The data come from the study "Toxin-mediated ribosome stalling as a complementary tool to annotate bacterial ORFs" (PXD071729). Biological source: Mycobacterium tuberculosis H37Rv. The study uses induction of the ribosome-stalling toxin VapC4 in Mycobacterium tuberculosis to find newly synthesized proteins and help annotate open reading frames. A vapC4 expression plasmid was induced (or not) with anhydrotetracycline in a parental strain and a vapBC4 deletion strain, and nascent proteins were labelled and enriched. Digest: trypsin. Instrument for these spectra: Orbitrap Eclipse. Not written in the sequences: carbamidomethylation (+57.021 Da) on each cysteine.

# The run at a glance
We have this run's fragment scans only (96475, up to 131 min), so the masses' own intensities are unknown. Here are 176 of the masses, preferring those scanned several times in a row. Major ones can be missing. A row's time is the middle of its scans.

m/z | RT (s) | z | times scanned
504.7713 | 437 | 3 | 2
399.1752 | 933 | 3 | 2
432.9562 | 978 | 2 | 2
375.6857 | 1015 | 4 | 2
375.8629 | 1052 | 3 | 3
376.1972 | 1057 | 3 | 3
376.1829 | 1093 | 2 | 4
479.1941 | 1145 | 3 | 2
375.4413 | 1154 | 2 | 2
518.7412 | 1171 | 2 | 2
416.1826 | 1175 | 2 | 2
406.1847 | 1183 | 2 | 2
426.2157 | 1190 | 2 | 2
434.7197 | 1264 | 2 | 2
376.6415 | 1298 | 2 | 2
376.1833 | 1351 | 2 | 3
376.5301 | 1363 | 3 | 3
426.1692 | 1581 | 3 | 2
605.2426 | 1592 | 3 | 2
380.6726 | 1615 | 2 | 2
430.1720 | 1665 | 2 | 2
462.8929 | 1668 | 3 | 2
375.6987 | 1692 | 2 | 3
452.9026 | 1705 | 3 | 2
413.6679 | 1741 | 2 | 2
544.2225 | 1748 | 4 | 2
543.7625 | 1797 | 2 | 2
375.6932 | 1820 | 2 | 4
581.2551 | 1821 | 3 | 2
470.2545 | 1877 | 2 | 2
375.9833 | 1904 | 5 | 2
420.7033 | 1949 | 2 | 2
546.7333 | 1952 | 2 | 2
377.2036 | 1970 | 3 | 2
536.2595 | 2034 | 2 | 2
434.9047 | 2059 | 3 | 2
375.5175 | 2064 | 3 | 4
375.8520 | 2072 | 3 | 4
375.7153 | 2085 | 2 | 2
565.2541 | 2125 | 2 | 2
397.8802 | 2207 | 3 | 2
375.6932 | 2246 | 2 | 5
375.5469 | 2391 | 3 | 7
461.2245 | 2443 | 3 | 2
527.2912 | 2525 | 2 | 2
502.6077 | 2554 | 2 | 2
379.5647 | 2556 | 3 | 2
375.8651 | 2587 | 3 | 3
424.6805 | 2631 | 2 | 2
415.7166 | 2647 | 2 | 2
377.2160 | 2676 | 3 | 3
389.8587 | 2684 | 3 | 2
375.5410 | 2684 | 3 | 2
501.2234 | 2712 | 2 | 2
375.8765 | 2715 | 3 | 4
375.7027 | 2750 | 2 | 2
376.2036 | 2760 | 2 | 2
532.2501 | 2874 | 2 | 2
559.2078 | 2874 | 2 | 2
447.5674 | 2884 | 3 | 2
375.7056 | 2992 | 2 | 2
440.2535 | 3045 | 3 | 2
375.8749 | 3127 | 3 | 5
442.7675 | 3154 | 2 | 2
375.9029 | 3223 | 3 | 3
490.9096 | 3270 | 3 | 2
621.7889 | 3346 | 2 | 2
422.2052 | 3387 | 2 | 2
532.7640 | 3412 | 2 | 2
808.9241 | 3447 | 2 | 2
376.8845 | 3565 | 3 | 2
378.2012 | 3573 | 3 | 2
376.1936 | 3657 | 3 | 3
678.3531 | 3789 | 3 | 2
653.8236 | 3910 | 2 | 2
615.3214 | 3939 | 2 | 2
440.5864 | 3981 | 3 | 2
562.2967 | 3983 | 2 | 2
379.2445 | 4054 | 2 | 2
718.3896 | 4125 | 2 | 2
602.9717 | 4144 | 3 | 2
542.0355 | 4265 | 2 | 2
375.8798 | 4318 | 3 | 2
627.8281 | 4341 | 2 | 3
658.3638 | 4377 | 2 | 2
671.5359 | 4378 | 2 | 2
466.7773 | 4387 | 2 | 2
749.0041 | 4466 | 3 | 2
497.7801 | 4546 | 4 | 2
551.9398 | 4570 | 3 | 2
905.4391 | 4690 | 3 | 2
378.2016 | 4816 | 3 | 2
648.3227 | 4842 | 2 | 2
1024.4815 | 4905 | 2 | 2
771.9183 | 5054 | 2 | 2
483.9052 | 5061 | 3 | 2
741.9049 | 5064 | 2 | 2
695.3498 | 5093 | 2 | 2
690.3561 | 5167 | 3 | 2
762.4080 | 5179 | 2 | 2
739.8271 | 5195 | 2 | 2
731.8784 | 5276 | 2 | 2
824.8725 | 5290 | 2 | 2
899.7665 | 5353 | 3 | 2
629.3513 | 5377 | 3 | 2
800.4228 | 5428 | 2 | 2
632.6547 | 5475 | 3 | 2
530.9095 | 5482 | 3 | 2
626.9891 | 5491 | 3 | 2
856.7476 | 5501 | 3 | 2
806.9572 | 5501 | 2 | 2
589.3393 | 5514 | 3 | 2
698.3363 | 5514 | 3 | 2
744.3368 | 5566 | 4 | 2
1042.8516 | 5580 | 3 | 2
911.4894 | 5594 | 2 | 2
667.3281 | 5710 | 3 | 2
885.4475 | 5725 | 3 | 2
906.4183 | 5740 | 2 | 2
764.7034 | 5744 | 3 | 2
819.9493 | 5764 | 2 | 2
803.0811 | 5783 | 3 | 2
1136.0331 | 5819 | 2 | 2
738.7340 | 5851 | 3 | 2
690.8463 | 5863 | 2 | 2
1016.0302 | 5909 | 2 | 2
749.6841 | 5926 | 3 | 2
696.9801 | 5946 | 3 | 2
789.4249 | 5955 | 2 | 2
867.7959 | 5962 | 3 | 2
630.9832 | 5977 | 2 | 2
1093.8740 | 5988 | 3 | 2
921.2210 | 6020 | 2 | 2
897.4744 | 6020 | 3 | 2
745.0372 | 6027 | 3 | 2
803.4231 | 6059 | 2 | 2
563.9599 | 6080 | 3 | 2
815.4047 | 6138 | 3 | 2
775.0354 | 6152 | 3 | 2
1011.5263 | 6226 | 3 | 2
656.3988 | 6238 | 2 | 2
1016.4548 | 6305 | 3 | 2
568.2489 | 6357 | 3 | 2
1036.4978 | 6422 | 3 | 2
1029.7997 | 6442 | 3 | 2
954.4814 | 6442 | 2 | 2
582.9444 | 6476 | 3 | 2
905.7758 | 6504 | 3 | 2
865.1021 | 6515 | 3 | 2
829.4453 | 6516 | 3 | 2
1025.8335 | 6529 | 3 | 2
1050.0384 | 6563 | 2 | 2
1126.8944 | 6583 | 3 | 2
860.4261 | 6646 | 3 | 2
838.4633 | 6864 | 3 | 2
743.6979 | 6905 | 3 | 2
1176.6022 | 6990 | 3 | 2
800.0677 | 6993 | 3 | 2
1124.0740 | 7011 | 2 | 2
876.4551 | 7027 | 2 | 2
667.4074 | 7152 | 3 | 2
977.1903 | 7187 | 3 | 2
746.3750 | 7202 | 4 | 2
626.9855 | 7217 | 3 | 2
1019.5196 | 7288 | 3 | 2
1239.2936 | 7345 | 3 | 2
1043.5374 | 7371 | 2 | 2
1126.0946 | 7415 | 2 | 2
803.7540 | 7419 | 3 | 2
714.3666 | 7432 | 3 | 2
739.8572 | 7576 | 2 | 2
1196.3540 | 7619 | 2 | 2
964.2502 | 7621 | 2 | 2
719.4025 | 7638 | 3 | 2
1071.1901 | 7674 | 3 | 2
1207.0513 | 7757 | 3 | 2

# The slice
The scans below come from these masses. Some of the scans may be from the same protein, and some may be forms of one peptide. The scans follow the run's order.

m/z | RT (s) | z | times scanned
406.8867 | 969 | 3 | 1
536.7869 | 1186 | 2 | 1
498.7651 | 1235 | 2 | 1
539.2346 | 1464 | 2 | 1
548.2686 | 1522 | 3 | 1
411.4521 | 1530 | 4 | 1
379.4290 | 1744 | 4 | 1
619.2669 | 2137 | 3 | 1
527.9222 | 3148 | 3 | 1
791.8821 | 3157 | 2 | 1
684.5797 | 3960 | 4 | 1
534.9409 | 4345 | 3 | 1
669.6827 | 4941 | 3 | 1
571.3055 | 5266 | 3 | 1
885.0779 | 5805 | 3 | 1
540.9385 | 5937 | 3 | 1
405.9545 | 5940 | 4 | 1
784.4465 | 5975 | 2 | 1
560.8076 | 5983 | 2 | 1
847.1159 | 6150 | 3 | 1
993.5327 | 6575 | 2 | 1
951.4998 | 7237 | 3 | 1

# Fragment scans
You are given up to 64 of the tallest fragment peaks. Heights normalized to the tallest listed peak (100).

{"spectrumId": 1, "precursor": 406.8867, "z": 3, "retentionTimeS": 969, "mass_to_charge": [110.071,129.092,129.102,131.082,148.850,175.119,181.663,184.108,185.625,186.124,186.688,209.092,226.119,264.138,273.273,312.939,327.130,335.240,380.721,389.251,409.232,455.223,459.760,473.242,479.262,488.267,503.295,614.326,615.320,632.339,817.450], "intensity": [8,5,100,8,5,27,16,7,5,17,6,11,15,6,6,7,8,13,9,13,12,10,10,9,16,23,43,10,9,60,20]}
Peaks accounted for: y1 175.119 | y3 389.251 | y4 503.295 | y5 632.339 | y6^2+ 380.721 | y7 817.450 | y7^2+ 409.232 | y8^2+ 459.760 | y9^2+ 488.267 | y3-H2O^2+ 186.124 | y5-H2O 614.326 | y9-H2O^2+ 479.262 | b2-H2O 226.119
Best match: DKGTGKENTIR (prob. 99%)
Source protein: Chaperone protein DnaK (dnaK, P9WMJ9)

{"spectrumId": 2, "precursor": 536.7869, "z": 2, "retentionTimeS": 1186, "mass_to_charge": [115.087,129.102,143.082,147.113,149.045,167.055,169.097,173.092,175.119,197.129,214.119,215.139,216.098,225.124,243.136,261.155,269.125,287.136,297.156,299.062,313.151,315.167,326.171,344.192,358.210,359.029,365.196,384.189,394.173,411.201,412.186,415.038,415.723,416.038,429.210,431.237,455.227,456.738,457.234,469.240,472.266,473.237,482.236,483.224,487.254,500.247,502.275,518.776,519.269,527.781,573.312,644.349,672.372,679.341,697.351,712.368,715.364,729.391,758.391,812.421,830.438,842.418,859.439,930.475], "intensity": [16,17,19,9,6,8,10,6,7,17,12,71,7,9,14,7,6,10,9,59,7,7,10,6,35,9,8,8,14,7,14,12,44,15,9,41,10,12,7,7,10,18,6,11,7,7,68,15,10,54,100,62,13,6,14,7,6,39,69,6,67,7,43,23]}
Peaks accounted for: y1 147.113 | y2 261.155 | y3 358.210 | y4 487.254 | y6 672.372 | y7 729.391 | y7^2+ 365.196 | y8 830.438 | y8^2+ 415.723 | y9^2+ 472.266 | b2 243.136 | b7 715.364 | b8 812.421 | y1-H2O 129.102 | y4-H2O 469.240 | y7-NH3 712.368 | b2-H2O 225.124 | b3-H2O 326.171 | b7-H2O 697.351 | b9-NH3^2+ 455.227 | a2 215.139 | precursor-H2O^2+ 527.781 | internal-TGG 216.098 | internal-TGGK 344.192
Best match: ELTGGKEPNK (prob. 99%)
Source protein: Chaperone protein DnaK (dnaK, P9WMJ9)
Likely also present: AAATNAAAGAQR [z=2] - b2 143.082 | y1 175.119 | b3 214.119 | b4 315.167 | b5 429.210 | y4 431.237 | b6 500.247 | y5 502.275 | y6 573.312 | y7 644.349 | y8 758.391 | y9 859.439 | y10 930.475

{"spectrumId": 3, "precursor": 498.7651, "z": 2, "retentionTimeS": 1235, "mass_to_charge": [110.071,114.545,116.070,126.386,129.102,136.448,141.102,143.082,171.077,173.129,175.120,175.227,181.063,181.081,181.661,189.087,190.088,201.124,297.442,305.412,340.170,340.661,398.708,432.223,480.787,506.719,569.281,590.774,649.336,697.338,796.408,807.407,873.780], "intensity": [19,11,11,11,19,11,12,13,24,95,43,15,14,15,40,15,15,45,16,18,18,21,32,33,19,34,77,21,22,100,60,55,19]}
Peaks accounted for: y1 175.120 | y3 432.223 | y4 569.281 | y5 697.338 | y6 796.408 | y6^2+ 398.708 | b2 201.124 | y5-H2O^2+ 340.170 | y5-NH3^2+ 340.661 | a2 173.129 | Imm-H 110.071
Best match: SLVQHQER (prob. 99%)
Source protein: Putative glycosyltransferases (pimF, P9WMX5)

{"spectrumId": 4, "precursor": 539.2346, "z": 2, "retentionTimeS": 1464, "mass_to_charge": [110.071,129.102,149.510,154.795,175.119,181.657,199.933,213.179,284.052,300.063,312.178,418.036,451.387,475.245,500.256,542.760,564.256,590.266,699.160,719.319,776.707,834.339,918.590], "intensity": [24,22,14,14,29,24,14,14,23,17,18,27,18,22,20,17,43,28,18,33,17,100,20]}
Peaks accounted for: y1 175.119 | y2 312.178 | y3 475.245 | y4 590.266 | y5 719.319 | y6 834.339 | Imm-H 110.071
Best match: SGVDEDYHR (prob. 99%)
Source protein: 3-oxosteroid 1-dehydrogenase (kstD, P71864)

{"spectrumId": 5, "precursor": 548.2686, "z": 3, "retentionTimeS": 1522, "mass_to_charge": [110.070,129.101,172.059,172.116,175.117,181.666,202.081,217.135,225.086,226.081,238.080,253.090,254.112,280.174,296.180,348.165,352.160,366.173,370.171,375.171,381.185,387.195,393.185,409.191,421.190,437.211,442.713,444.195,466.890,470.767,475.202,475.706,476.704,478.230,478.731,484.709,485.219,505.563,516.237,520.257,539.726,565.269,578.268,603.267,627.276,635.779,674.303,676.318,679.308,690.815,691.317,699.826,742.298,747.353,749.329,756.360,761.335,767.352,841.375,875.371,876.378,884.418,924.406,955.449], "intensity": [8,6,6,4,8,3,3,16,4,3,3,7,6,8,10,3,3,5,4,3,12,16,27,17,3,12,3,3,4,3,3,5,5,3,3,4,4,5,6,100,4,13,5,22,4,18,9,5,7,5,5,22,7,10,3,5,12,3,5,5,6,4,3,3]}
Peaks accounted for: y5 676.318 | y6 747.353 | y7 884.418 | y7^2+ 442.713 | y8 955.449 | y8^2+ 478.230 | y10^2+ 578.268 | y11^2+ 635.779 | y12^2+ 699.826 | y12^3+ 466.890 | y13^2+ 756.360 | y1-H2O 129.101 | y11-NH3^2+ 627.276 | y12-H2O^2+ 690.815 | y12-NH3^2+ 691.317 | a2 217.135 | Imm-H 110.070 | y8^2+ iso1 478.731
Best match: MIKDAEAHAEEDRK (prob. 99%)
Source protein: Chaperone protein DnaK (dnaK, P9WMJ9)
Likely also present: HDLAQNSNSASEPDR [z=3] - y1 175.117 | b2 253.090 | b3 366.173 | y3 387.195 | b4 437.211 | y4 516.237 | b5 565.269 | y5 603.267 | y6 674.303 | b6 679.308 | y7 761.335 | y8 875.371

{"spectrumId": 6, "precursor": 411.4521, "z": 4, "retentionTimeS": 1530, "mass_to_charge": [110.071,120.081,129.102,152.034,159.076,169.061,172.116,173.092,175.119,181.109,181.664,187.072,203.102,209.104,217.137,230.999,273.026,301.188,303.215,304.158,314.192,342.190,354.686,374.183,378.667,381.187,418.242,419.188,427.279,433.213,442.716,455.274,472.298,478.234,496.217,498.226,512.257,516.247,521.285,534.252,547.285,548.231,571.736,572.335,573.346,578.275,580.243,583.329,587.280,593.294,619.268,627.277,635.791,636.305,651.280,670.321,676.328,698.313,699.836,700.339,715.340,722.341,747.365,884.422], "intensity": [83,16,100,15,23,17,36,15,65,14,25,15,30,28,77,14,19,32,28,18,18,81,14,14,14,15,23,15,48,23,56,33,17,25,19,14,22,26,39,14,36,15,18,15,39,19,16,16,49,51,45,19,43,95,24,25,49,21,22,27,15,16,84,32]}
Same neutral mass as scan 5, at another charge and at about the same time. Shared peaks include scan 5's y5, y6, y7, y7^2+, y8^2+, y10^2+, y11^2+ and y12^2+.
Peaks accounted for: y2 303.215 | y3 418.242 | y4 547.285 | y5 676.328 | y6 747.365 | y6^2+ 374.183 | y7 884.422 | y7^2+ 442.716 | y8^2+ 478.234 | y10^2+ 578.275 | y11^2+ 635.791 | y12^2+ 699.836 | y1-H2O 129.102 | y11-NH3^2+ 627.277 | b6-H2O 670.321 | a2 217.137 | Imm-H 110.071 | y12^2+ iso1 700.339
Best match: MIKDAEAHAEEDRK (prob. 99%)
Source protein: Chaperone protein DnaK (dnaK, P9WMJ9)
Likely also present: RGQIQAM[+15.9949]EER [z=3] - y1 175.119 | b3 342.190 | b4 455.274 | y4 580.243 | b5 583.329 | y5 651.280

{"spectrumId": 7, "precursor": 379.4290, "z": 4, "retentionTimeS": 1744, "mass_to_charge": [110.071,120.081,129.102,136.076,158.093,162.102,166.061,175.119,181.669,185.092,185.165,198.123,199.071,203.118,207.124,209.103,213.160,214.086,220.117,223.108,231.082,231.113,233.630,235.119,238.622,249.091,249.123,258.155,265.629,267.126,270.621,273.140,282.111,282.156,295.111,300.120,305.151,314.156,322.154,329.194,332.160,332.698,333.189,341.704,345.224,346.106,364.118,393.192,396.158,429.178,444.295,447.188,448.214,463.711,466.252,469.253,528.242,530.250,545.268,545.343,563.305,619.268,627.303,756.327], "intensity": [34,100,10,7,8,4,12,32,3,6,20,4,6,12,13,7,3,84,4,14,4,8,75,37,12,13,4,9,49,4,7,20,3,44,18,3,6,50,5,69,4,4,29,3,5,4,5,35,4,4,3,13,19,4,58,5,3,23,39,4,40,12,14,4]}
Against scan 6, this peptide measures about 128.09 Da lighter. Shifted by that mass: scan 6's y2 to 175.119 (y1 here), y6 to 619.268 (y5 here), y7 to 756.327 (y6 here).
Peaks accounted for: y1 175.119 | y5 619.268 | y6 756.327 | y1-NH3 158.093 | Imm-H 110.071
Best match: MIKDAEAHAEEDR (prob. 90%)
Source protein: Chaperone protein DnaK (dnaK, P9WMJ9)
Likely also present: FM[+15.9949]TDPHAM[+15.9949]R [z=3] - b2 295.111 | y2 322.154 | y3 393.192 | b3 396.158 | y4 530.250 | y5 627.303

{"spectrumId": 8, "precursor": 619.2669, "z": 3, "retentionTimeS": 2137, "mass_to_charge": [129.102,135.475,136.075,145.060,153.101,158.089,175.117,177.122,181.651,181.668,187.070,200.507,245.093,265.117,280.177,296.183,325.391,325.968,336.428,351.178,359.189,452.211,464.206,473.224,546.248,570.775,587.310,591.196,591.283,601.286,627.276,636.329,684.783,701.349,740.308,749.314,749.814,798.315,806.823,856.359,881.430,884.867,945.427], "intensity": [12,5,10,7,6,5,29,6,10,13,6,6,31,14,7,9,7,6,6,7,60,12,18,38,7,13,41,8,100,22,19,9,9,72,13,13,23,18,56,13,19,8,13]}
Peaks accounted for: y1 175.117 | y6 740.308 | y10^2+ 627.276 | y11^2+ 684.783 | y12^2+ 749.314 | y13^2+ 806.823 | y14^2+ 856.359 | y15^2+ 884.867 | b2 145.060 | y1-NH3 158.089 | y13-NH3^2+ 798.315 | Imm-Y 136.075 | y12^2+ iso1 749.814
Best match: SGVDEDYHRGESAYDR (prob. 90%)
Source protein: 3-oxosteroid 1-dehydrogenase (kstD, P71864)

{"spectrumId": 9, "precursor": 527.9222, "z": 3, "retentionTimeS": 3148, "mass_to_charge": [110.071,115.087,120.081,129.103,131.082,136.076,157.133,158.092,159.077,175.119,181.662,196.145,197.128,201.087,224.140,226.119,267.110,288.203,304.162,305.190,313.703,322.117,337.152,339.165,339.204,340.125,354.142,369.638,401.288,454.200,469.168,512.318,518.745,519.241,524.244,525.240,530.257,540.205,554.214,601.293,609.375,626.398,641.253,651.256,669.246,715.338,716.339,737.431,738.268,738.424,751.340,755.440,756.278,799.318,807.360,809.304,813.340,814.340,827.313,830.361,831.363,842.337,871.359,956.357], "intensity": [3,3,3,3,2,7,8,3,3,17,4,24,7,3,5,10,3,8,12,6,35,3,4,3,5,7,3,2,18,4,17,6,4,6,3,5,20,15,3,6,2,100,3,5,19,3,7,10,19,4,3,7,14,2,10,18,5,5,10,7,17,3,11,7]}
Peaks accounted for: y1 175.119 | y2 288.203 | y3 401.288 | y5 626.398 | y5^2+ 313.703 | y6 755.440 | b3 340.125 | b4 469.168 | b5 540.205 | b6 669.246 | b7 756.278 | b8 827.313 | b9 956.357 | y1-NH3 158.092 | y4-NH3 512.318 | y5-NH3 609.375 | y5-NH3^2+ 305.190 | y6-H2O 737.431 | b3-H2O 322.117 | b7-H2O 738.268 | b7-H2O^2+ 369.638 | b8-H2O 809.304 | a6 641.253 | a8 799.318 | internal-SA-CO 131.082 | internal-SA 159.077 | internal-EA 201.087 | internal-PQ 226.119 | internal-HE 267.110 | internal-PQL 339.204 | internal-SHE 354.142 | Imm-H 110.071
Best match: DSHEAESAEPQLIR (prob. 99%)
Source protein: 3-oxosteroid 1-dehydrogenase (kstD, P71864)

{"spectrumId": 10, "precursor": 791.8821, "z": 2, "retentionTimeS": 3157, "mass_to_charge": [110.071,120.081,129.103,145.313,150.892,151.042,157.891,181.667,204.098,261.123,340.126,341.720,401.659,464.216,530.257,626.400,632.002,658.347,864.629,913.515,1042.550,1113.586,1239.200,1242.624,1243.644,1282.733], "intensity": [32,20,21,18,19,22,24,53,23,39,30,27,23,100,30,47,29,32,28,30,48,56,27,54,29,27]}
Peaks accounted for: y5 626.400 | y8 913.515 | y9 1042.550 | y10 1113.586 | y11 1242.624 | b3 340.126 | Imm-H 110.071
Best match: DSHEAESAEPQLIR at M+1 (prob. 90%)
Source protein: 3-oxosteroid 1-dehydrogenase (kstD, P71864)

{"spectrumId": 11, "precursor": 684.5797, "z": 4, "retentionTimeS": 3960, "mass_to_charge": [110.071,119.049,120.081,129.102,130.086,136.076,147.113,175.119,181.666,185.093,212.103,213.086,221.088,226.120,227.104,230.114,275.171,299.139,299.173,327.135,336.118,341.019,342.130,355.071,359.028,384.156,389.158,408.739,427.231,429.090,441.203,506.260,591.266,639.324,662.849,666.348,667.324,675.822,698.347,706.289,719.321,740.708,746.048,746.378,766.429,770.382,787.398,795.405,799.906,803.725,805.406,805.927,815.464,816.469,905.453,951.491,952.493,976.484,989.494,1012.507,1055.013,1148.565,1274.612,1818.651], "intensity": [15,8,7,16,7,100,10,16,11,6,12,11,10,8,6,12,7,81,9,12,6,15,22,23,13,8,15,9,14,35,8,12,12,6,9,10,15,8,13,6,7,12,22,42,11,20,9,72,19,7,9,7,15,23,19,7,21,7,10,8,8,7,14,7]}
Peaks accounted for: y1 147.113 | y3 275.171 | y6 698.347 | y7 795.405 | y9 989.494 | y12 1274.612 | y15^2+ 799.906 | y17^2+ 905.453 | y21^3+ 746.048 | b2 327.135 | b3 384.156 | y1-H2O 129.102 | y1-NH3 130.086 | a2 299.139 | internal-PS 185.093 | internal-PN 212.103 | internal-DP 213.086 | internal-YGD 336.118 | internal-PSNK 427.231 | Imm-H 110.071 | Imm-Y 136.076 | y21^3+ iso1 746.378
Best match: YYGDPSNKPNPNLGEVGHPPYYGAK at M+1 (prob. 90%)
Source protein: 3-oxosteroid 1-dehydrogenase (kstD, P71864)

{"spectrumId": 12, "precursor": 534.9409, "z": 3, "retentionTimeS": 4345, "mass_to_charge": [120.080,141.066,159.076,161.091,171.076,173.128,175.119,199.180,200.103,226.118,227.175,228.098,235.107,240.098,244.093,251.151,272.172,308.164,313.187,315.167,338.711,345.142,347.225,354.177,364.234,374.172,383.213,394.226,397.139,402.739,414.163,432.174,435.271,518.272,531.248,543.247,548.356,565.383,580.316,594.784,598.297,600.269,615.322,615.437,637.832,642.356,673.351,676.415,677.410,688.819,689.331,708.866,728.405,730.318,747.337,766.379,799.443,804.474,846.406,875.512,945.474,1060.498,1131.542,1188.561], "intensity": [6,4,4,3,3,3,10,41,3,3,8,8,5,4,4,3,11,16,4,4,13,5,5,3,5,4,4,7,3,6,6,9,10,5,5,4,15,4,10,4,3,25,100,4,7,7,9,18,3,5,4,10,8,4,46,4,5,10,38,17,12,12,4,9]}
Peaks accounted for: y1 175.119 | y3 383.213 | y4 543.247 | y5 600.269 | y6 747.337 | y6^2+ 374.172 | y7 846.406 | y8 945.474 | y9 1060.498 | y10 1131.542 | y11 1188.561 | y11^2+ 594.784 | y13^2+ 688.819 | b2 227.175 | a2 199.180 | internal-GAD 244.093 | internal-TGAD 345.142 | Imm-F 120.080
Best match: LISTGADVVFGCHAR (prob. 99%)
Source protein: Putative glycosyltransferases (pimF, P9WMX5)
Likely also present: LHLALQQAIPQQSR [z=3] - b2 251.151 | b3 364.234 | b4 435.271 | y4 518.272 | b5 548.356 | y5 615.322 | b6 676.415 | y6 728.405 | y7 799.443 | b7 804.474 | b8 875.512

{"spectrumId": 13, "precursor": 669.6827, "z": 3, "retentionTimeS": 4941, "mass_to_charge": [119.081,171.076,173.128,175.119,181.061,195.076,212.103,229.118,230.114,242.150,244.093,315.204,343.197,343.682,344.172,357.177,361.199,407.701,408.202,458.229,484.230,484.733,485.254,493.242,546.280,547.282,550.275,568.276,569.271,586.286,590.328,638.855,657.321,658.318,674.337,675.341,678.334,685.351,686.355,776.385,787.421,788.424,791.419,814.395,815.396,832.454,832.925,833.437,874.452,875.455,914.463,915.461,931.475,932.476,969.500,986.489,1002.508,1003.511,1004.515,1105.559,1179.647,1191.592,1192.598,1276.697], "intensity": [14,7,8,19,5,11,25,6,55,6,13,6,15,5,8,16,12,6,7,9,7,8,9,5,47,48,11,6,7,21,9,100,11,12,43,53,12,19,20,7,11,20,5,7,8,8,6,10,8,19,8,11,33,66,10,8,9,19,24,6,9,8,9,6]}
Peaks accounted for: y1 175.119 | y7 832.454 | y8^2+ 485.254 | y10 1179.647 | y10^2+ 590.328 | y11 1276.697 | y11^2+ 638.855 | y13^2+ 776.385 | y14^2+ 832.925 | b3 230.114 | b4 343.197 | b3-H2O 212.103 | a4 315.204
Best match: ASALLCDPPLHENTLTVR (prob. 90%)
Source protein: Putative glycosyltransferases (pimF, P9WMX5)
Likely also present: TQIDQVESTAGSLQGQWR [z=3] - y2 361.199 | y4 546.280 | b5 586.286 | y5 674.337 | b6 685.351 | y6 787.421 | b7 814.395 | y7 874.452 | y8 931.475 | y9 1002.508

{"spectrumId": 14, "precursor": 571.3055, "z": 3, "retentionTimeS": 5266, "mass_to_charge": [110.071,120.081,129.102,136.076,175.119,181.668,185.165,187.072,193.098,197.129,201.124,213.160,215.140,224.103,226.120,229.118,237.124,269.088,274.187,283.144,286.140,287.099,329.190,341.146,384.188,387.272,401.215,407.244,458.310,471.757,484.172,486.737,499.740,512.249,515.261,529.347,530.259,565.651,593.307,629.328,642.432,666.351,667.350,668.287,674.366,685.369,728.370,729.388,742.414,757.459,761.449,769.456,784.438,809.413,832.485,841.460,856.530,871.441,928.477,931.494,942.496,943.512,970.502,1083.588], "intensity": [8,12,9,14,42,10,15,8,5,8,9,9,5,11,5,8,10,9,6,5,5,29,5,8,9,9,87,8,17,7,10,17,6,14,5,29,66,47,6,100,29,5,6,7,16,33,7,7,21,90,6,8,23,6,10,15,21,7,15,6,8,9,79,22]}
Peaks accounted for: y1 175.119 | y3 401.215 | y4 530.259 | y5 629.328 | y6 742.414 | y8 928.477 | b4 515.261 | b6 685.369 | b7 784.438 | b8 841.460 | b9 970.502 | b10 1083.588 | y3-NH3 384.188 | y4-H2O 512.249 | a2 237.124 | internal-IV-CO 185.165 | internal-GE 187.072 | internal-VE-CO 201.124 | internal-IV 213.160 | internal-VE 229.118 | internal-VGE 286.140 | internal-HGIV 407.244 | Imm-H 110.071 | Imm-Y 136.076
Best match: TYLHGIVGEIVEPER (prob. 98%)
Source protein: 3-oxosteroid 1-dehydrogenase (kstD, P71864)

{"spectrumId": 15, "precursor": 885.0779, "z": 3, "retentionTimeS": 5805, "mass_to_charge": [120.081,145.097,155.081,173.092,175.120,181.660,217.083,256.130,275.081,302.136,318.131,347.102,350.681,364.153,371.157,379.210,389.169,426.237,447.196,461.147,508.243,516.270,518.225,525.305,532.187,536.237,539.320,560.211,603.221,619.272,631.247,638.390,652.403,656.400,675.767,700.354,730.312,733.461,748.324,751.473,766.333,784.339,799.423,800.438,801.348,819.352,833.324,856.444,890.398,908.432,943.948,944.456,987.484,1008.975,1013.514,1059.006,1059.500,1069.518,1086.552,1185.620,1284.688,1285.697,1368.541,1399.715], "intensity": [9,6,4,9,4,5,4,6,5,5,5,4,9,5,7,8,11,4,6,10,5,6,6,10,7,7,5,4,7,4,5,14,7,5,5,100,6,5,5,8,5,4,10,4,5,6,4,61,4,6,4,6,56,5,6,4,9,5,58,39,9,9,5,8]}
Peaks accounted for: none
Best match: unidentified

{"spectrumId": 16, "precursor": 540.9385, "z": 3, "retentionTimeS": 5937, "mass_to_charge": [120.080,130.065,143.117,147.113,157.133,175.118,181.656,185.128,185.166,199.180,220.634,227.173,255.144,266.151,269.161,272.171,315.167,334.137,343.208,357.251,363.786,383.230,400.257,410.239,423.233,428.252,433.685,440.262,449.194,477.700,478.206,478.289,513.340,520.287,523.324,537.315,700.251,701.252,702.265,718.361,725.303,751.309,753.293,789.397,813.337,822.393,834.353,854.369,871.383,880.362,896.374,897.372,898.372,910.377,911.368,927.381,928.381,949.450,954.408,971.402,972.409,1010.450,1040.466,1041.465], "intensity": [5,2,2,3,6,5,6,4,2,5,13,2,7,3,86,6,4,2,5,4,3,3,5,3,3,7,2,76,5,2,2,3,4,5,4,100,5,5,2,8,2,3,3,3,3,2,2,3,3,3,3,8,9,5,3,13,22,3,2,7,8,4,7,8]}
Peaks accounted for: y1 175.118 | y2 272.171 | y3 343.208 | y4 440.262 | y4^2+ 220.634 | y5 537.315 | y5^2+ 269.161 | b2 227.173 | b6 700.251 | b7 813.337 | b9 971.402 | y2-NH3 255.144 | y4-NH3 423.233 | y5-NH3 520.287 | b8-H2O 896.374 | a2 199.180 | internal-PPA 266.151 | Imm-F 120.080 | b9 iso1 972.409
Best match: LLGSFELTGIPPAPR with an iron(III) ion in place of three protons (+52.911 Da); the site is not settled (prob. 90%)
Source protein: Chaperone protein DnaK (dnaK, P9WMJ9)

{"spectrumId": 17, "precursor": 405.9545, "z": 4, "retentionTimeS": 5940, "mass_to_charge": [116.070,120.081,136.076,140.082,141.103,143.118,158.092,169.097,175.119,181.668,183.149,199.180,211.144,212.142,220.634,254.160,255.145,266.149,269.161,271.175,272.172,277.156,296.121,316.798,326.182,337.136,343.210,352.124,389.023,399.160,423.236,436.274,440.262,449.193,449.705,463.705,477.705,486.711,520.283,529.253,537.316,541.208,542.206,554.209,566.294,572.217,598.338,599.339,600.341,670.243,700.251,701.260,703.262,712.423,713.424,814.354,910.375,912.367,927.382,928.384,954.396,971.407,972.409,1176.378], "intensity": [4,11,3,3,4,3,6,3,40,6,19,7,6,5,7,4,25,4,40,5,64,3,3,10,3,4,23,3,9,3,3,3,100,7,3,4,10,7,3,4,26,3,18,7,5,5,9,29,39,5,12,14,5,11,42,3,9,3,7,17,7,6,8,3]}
Same neutral mass as scan 16, in a different charge state and at about the same time. Recurring here: that scan's b9, y1, y2, y3, y4, y4^2+, y5 and y5^2+.
Peaks accounted for: y1 175.119 | y2 272.172 | y3 343.210 | y4 440.262 | y4^2+ 220.634 | y5 537.316 | y5^2+ 269.161 | b6 700.251 | b9 971.407 | y1-NH3 158.092 | y2-H2O 254.160 | y2-NH3 255.145 | y3-NH3 326.182 | y4-NH3 423.236 | y5-NH3 520.283 | a2 199.180 | internal-PA-CO 141.103 | internal-PA 169.097 | internal-IP-CO 183.149 | internal-IP 211.144 | internal-PPA 266.149 | Imm-F 120.081
Best match: LLGSFELTGIPPAPR plus an iron(III) ion in place of three protons (+52.911 Da), site not determined (prob. 90%)
Source protein: Chaperone protein DnaK (dnaK, P9WMJ9)

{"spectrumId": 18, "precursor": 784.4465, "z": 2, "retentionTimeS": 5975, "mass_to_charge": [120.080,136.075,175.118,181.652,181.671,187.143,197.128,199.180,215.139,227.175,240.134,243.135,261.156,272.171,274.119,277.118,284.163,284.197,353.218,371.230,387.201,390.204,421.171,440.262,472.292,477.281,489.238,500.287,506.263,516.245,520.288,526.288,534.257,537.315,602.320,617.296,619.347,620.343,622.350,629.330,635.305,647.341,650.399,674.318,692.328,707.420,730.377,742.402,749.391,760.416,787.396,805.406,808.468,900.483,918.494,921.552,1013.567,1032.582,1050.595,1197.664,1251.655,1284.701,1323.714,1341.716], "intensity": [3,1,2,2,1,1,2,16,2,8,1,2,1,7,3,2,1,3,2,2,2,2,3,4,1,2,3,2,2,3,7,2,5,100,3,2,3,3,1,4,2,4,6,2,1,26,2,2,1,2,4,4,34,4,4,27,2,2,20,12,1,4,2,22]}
Against scan 17, this peptide measures about 52.91 Da lighter. Recurring here: that scan's y1, y2, y4 and y5. Moved by the same mass: scan 17's b6 to 647.341, b9 to 918.494.
Peaks accounted for: y1 175.118 | y2 272.171 | y4 440.262 | y5 537.315 | y6 650.399 | y7 707.420 | y8 808.468 | y9 921.552 | y10 1050.595 | y11 1197.664 | y12 1284.701 | y13 1341.716 | b2 227.175 | b3 284.197 | b4 371.230 | b6 647.341 | b9 918.494 | y5-NH3 520.288 | y10-H2O 1032.582 | y13-H2O 1323.714 | b4-H2O 353.218 | b5-H2O 500.287 | b6-H2O 629.330 | b9-H2O 900.483 | b10-H2O 1013.567 | a2 199.180 | a6 619.347 | internal-LT-CO 187.143 | internal-LT-H2O 197.128 | internal-LT 215.139 | internal-EL 243.135 | internal-FE 277.118 | internal-FEL 390.204 | internal-GSFE 421.171 | Imm-F 120.080
Best match: LLGSFELTGIPPAPR (prob. 99%)
Source protein: Chaperone protein DnaK (dnaK, P9WMJ9)

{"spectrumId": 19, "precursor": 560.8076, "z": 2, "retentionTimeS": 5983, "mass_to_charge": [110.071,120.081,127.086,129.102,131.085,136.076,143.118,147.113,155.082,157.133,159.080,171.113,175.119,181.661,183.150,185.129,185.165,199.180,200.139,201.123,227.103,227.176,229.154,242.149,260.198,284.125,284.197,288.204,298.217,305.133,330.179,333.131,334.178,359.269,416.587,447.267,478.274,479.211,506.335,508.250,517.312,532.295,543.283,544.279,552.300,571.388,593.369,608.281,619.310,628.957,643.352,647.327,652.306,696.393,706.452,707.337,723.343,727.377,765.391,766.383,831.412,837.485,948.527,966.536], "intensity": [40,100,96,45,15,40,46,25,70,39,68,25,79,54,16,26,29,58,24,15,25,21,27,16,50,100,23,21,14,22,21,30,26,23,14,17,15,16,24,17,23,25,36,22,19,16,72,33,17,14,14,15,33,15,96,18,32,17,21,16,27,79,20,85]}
Peaks accounted for: y1 147.113 | y2 260.198 | y3 359.269 | y4 506.335 | y5 593.369 | y6 706.452 | y7 837.485 | y8 966.536 | y9^2+ 532.295 | b2 155.082 | b3 284.125 | y1-H2O 129.102 | y8-H2O 948.527 | a2 127.086 | precursor-NH3^2+ 552.300 | internal-LS 201.123 | internal-PE 227.103 | internal-SFV 334.178 | Imm-F 120.081
Best match: GPEMLSFVLK (prob. 99%)
Source protein: 3-oxosteroid 1-dehydrogenase (kstD, P71864)

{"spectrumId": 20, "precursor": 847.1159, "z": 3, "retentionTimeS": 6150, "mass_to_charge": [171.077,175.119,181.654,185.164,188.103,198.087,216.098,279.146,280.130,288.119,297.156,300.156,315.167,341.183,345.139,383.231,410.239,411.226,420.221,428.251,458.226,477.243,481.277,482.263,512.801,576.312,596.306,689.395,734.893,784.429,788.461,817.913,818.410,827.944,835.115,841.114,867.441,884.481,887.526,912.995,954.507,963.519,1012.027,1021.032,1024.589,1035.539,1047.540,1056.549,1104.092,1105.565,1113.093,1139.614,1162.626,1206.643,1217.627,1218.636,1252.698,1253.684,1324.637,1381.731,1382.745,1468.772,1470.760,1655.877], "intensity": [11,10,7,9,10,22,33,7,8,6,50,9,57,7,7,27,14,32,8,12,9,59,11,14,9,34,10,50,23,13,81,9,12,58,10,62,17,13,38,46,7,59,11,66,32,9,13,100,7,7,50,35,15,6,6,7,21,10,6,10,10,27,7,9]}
Peaks accounted for: y1 175.119 | y4 420.221 | y5 477.243 | y6 576.312 | y7 689.395 | y8 788.461 | y9 887.526 | y10 1024.589 | y10^2+ 512.801 | y11 1139.614 | y12 1252.698 | y13 1381.731 | y14 1468.772 | y14^2+ 734.893 | y15^2+ 784.429 | y16^2+ 827.944 | y17^2+ 884.481 | y18^2+ 912.995 | y19^2+ 963.519 | y20^2+ 1021.032 | y21^2+ 1056.549 | y22^2+ 1113.093 | y23^2+ 1162.626 | b2 216.098 | b3 315.167 | b4 428.251 | y20-H2O^2+ 1012.027 | y21-H2O^2+ 1047.540 | y22-H2O^2+ 1104.092 | b2-H2O 198.087 | b3-H2O 297.156 | b4-H2O 410.239 | b4-NH3 411.226 | b5-H2O 481.277 | b5-NH3 482.263 | b6-H2O 596.306 | b16-H2O^2+ 817.913 | a2 188.103 | precursor-H2O^3+ 841.114 | internal-ADT 288.119 | internal-IAD 300.156 | internal-ADTG 345.139 | b16-H2O^2+ iso1 818.410 | y13 iso1 1382.745
Best match: QSVIADTGISVSEIDHVVLVGGSTR (prob. 99%)
Source protein: Chaperone protein DnaK (dnaK, P9WMJ9)

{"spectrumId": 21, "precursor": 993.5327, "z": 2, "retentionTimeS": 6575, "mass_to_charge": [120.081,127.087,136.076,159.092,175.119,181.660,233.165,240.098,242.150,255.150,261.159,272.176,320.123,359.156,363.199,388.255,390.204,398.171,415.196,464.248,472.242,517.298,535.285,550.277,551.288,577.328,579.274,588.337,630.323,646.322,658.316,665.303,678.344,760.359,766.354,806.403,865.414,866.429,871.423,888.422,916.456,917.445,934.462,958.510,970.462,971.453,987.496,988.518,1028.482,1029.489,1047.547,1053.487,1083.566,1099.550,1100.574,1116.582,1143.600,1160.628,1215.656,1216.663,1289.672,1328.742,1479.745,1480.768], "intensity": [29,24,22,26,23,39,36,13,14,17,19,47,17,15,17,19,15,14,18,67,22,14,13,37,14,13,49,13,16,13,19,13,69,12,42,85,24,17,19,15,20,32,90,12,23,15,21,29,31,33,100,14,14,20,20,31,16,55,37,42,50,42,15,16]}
Peaks accounted for: y4 388.255 | y5 517.298 | y6 588.337 | y10 988.518 | y11 1116.582 | y12 1215.656 | y13 1328.742 | b3 415.196 | b6 658.316 | y11-NH3 1099.550 | y11-NH3^2+ 550.277 | a2 272.176 | a6 630.323 | Imm-W 159.092 | y12 iso1 1216.663
Best match: WLDSGVIVQADTLAELAGK (prob. 90%)
Source protein: 3-oxosteroid 1-dehydrogenase (kstD, P71864)

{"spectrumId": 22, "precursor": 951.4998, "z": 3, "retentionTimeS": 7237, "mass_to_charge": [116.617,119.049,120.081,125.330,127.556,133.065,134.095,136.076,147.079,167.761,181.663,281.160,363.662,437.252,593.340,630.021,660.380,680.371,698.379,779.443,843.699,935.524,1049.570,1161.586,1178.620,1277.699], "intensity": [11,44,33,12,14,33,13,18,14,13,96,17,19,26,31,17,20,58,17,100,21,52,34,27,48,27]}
Peaks accounted for: y3 437.252 | y5 593.340 | y6 680.371 | y7 779.443 | y9 935.524 | y10 1049.570 | y11 1178.620 | y12 1277.699 | y11-NH3 1161.586 | Imm-F 120.081 | Imm-Y 136.076
Best match: AGVPVELNTAFTDLFVENGVVSGVYVR (prob. 90%)
Source protein: 3-oxosteroid 1-dehydrogenase (kstD, P71864)

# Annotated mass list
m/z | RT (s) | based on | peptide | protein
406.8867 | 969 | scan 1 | DKGTGKENTIR | dnaK
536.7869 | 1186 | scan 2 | ELTGGKEPNK | dnaK
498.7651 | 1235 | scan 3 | SLVQHQER | pimF
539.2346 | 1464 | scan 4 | SGVDEDYHR | kstD
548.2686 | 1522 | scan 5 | MIKDAEAHAEEDRK | dnaK
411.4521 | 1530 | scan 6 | MIKDAEAHAEEDRK | dnaK
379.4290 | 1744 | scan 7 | MIKDAEAHAEEDR | dnaK
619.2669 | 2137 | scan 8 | SGVDEDYHRGESAYDR | kstD
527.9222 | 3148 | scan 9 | DSHEAESAEPQLIR | kstD
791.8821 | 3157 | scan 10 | DSHEAESAEPQLIR at M+1 | kstD
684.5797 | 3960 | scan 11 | YYGDPSNKPNPNLGEVGHPPYYGAK at M+1 | kstD
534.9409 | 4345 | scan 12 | LISTGADVVFGCHAR | pimF
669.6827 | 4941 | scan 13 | ASALLCDPPLHENTLTVR | pimF
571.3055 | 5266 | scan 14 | TYLHGIVGEIVEPER | kstD
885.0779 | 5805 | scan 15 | no label | -
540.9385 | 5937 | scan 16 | LLGSFELTGIPPAPR, carrying an iron(III) ion in place of three protons (+52.911 Da) at an undetermined site | dnaK
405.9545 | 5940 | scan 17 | LLGSFELTGIPPAPR with an iron(III) ion in place of three protons (+52.911 Da) (unlocalised) | dnaK
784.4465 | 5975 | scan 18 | LLGSFELTGIPPAPR | dnaK
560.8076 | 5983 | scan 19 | GPEMLSFVLK | kstD
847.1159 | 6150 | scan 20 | QSVIADTGISVSEIDHVVLVGGSTR | dnaK
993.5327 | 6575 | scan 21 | WLDSGVIVQADTLAELAGK | kstD
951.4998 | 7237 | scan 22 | AGVPVELNTAFTDLFVENGVVSGVYVR | kstD

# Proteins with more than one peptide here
- Scans 1, 2, 5, 6, 7, 16, 17, 18 and 20: 6 peptides of Chaperone protein DnaK (dnaK, P9WMJ9). These scans cover residues 294-318, 328-337, 427-441, 464-474 and 489-502 of its 625 residues.
- Scans 3, 12 and 13: 3 peptides of Putative glycosyltransferases (pimF, P9WMX5). These scans cover residues 109-123, 140-157 and 166-173 of its 342 residues.
- Scans 4, 8, 9, 10, 11, 14, 19, 21 and 22: 8 peptides of 3-oxosteroid 1-dehydrogenase (kstD, P71864). These scans cover residues 73-87, 95-104, 219-259, 410-428 and 449-489 of its 563 residues.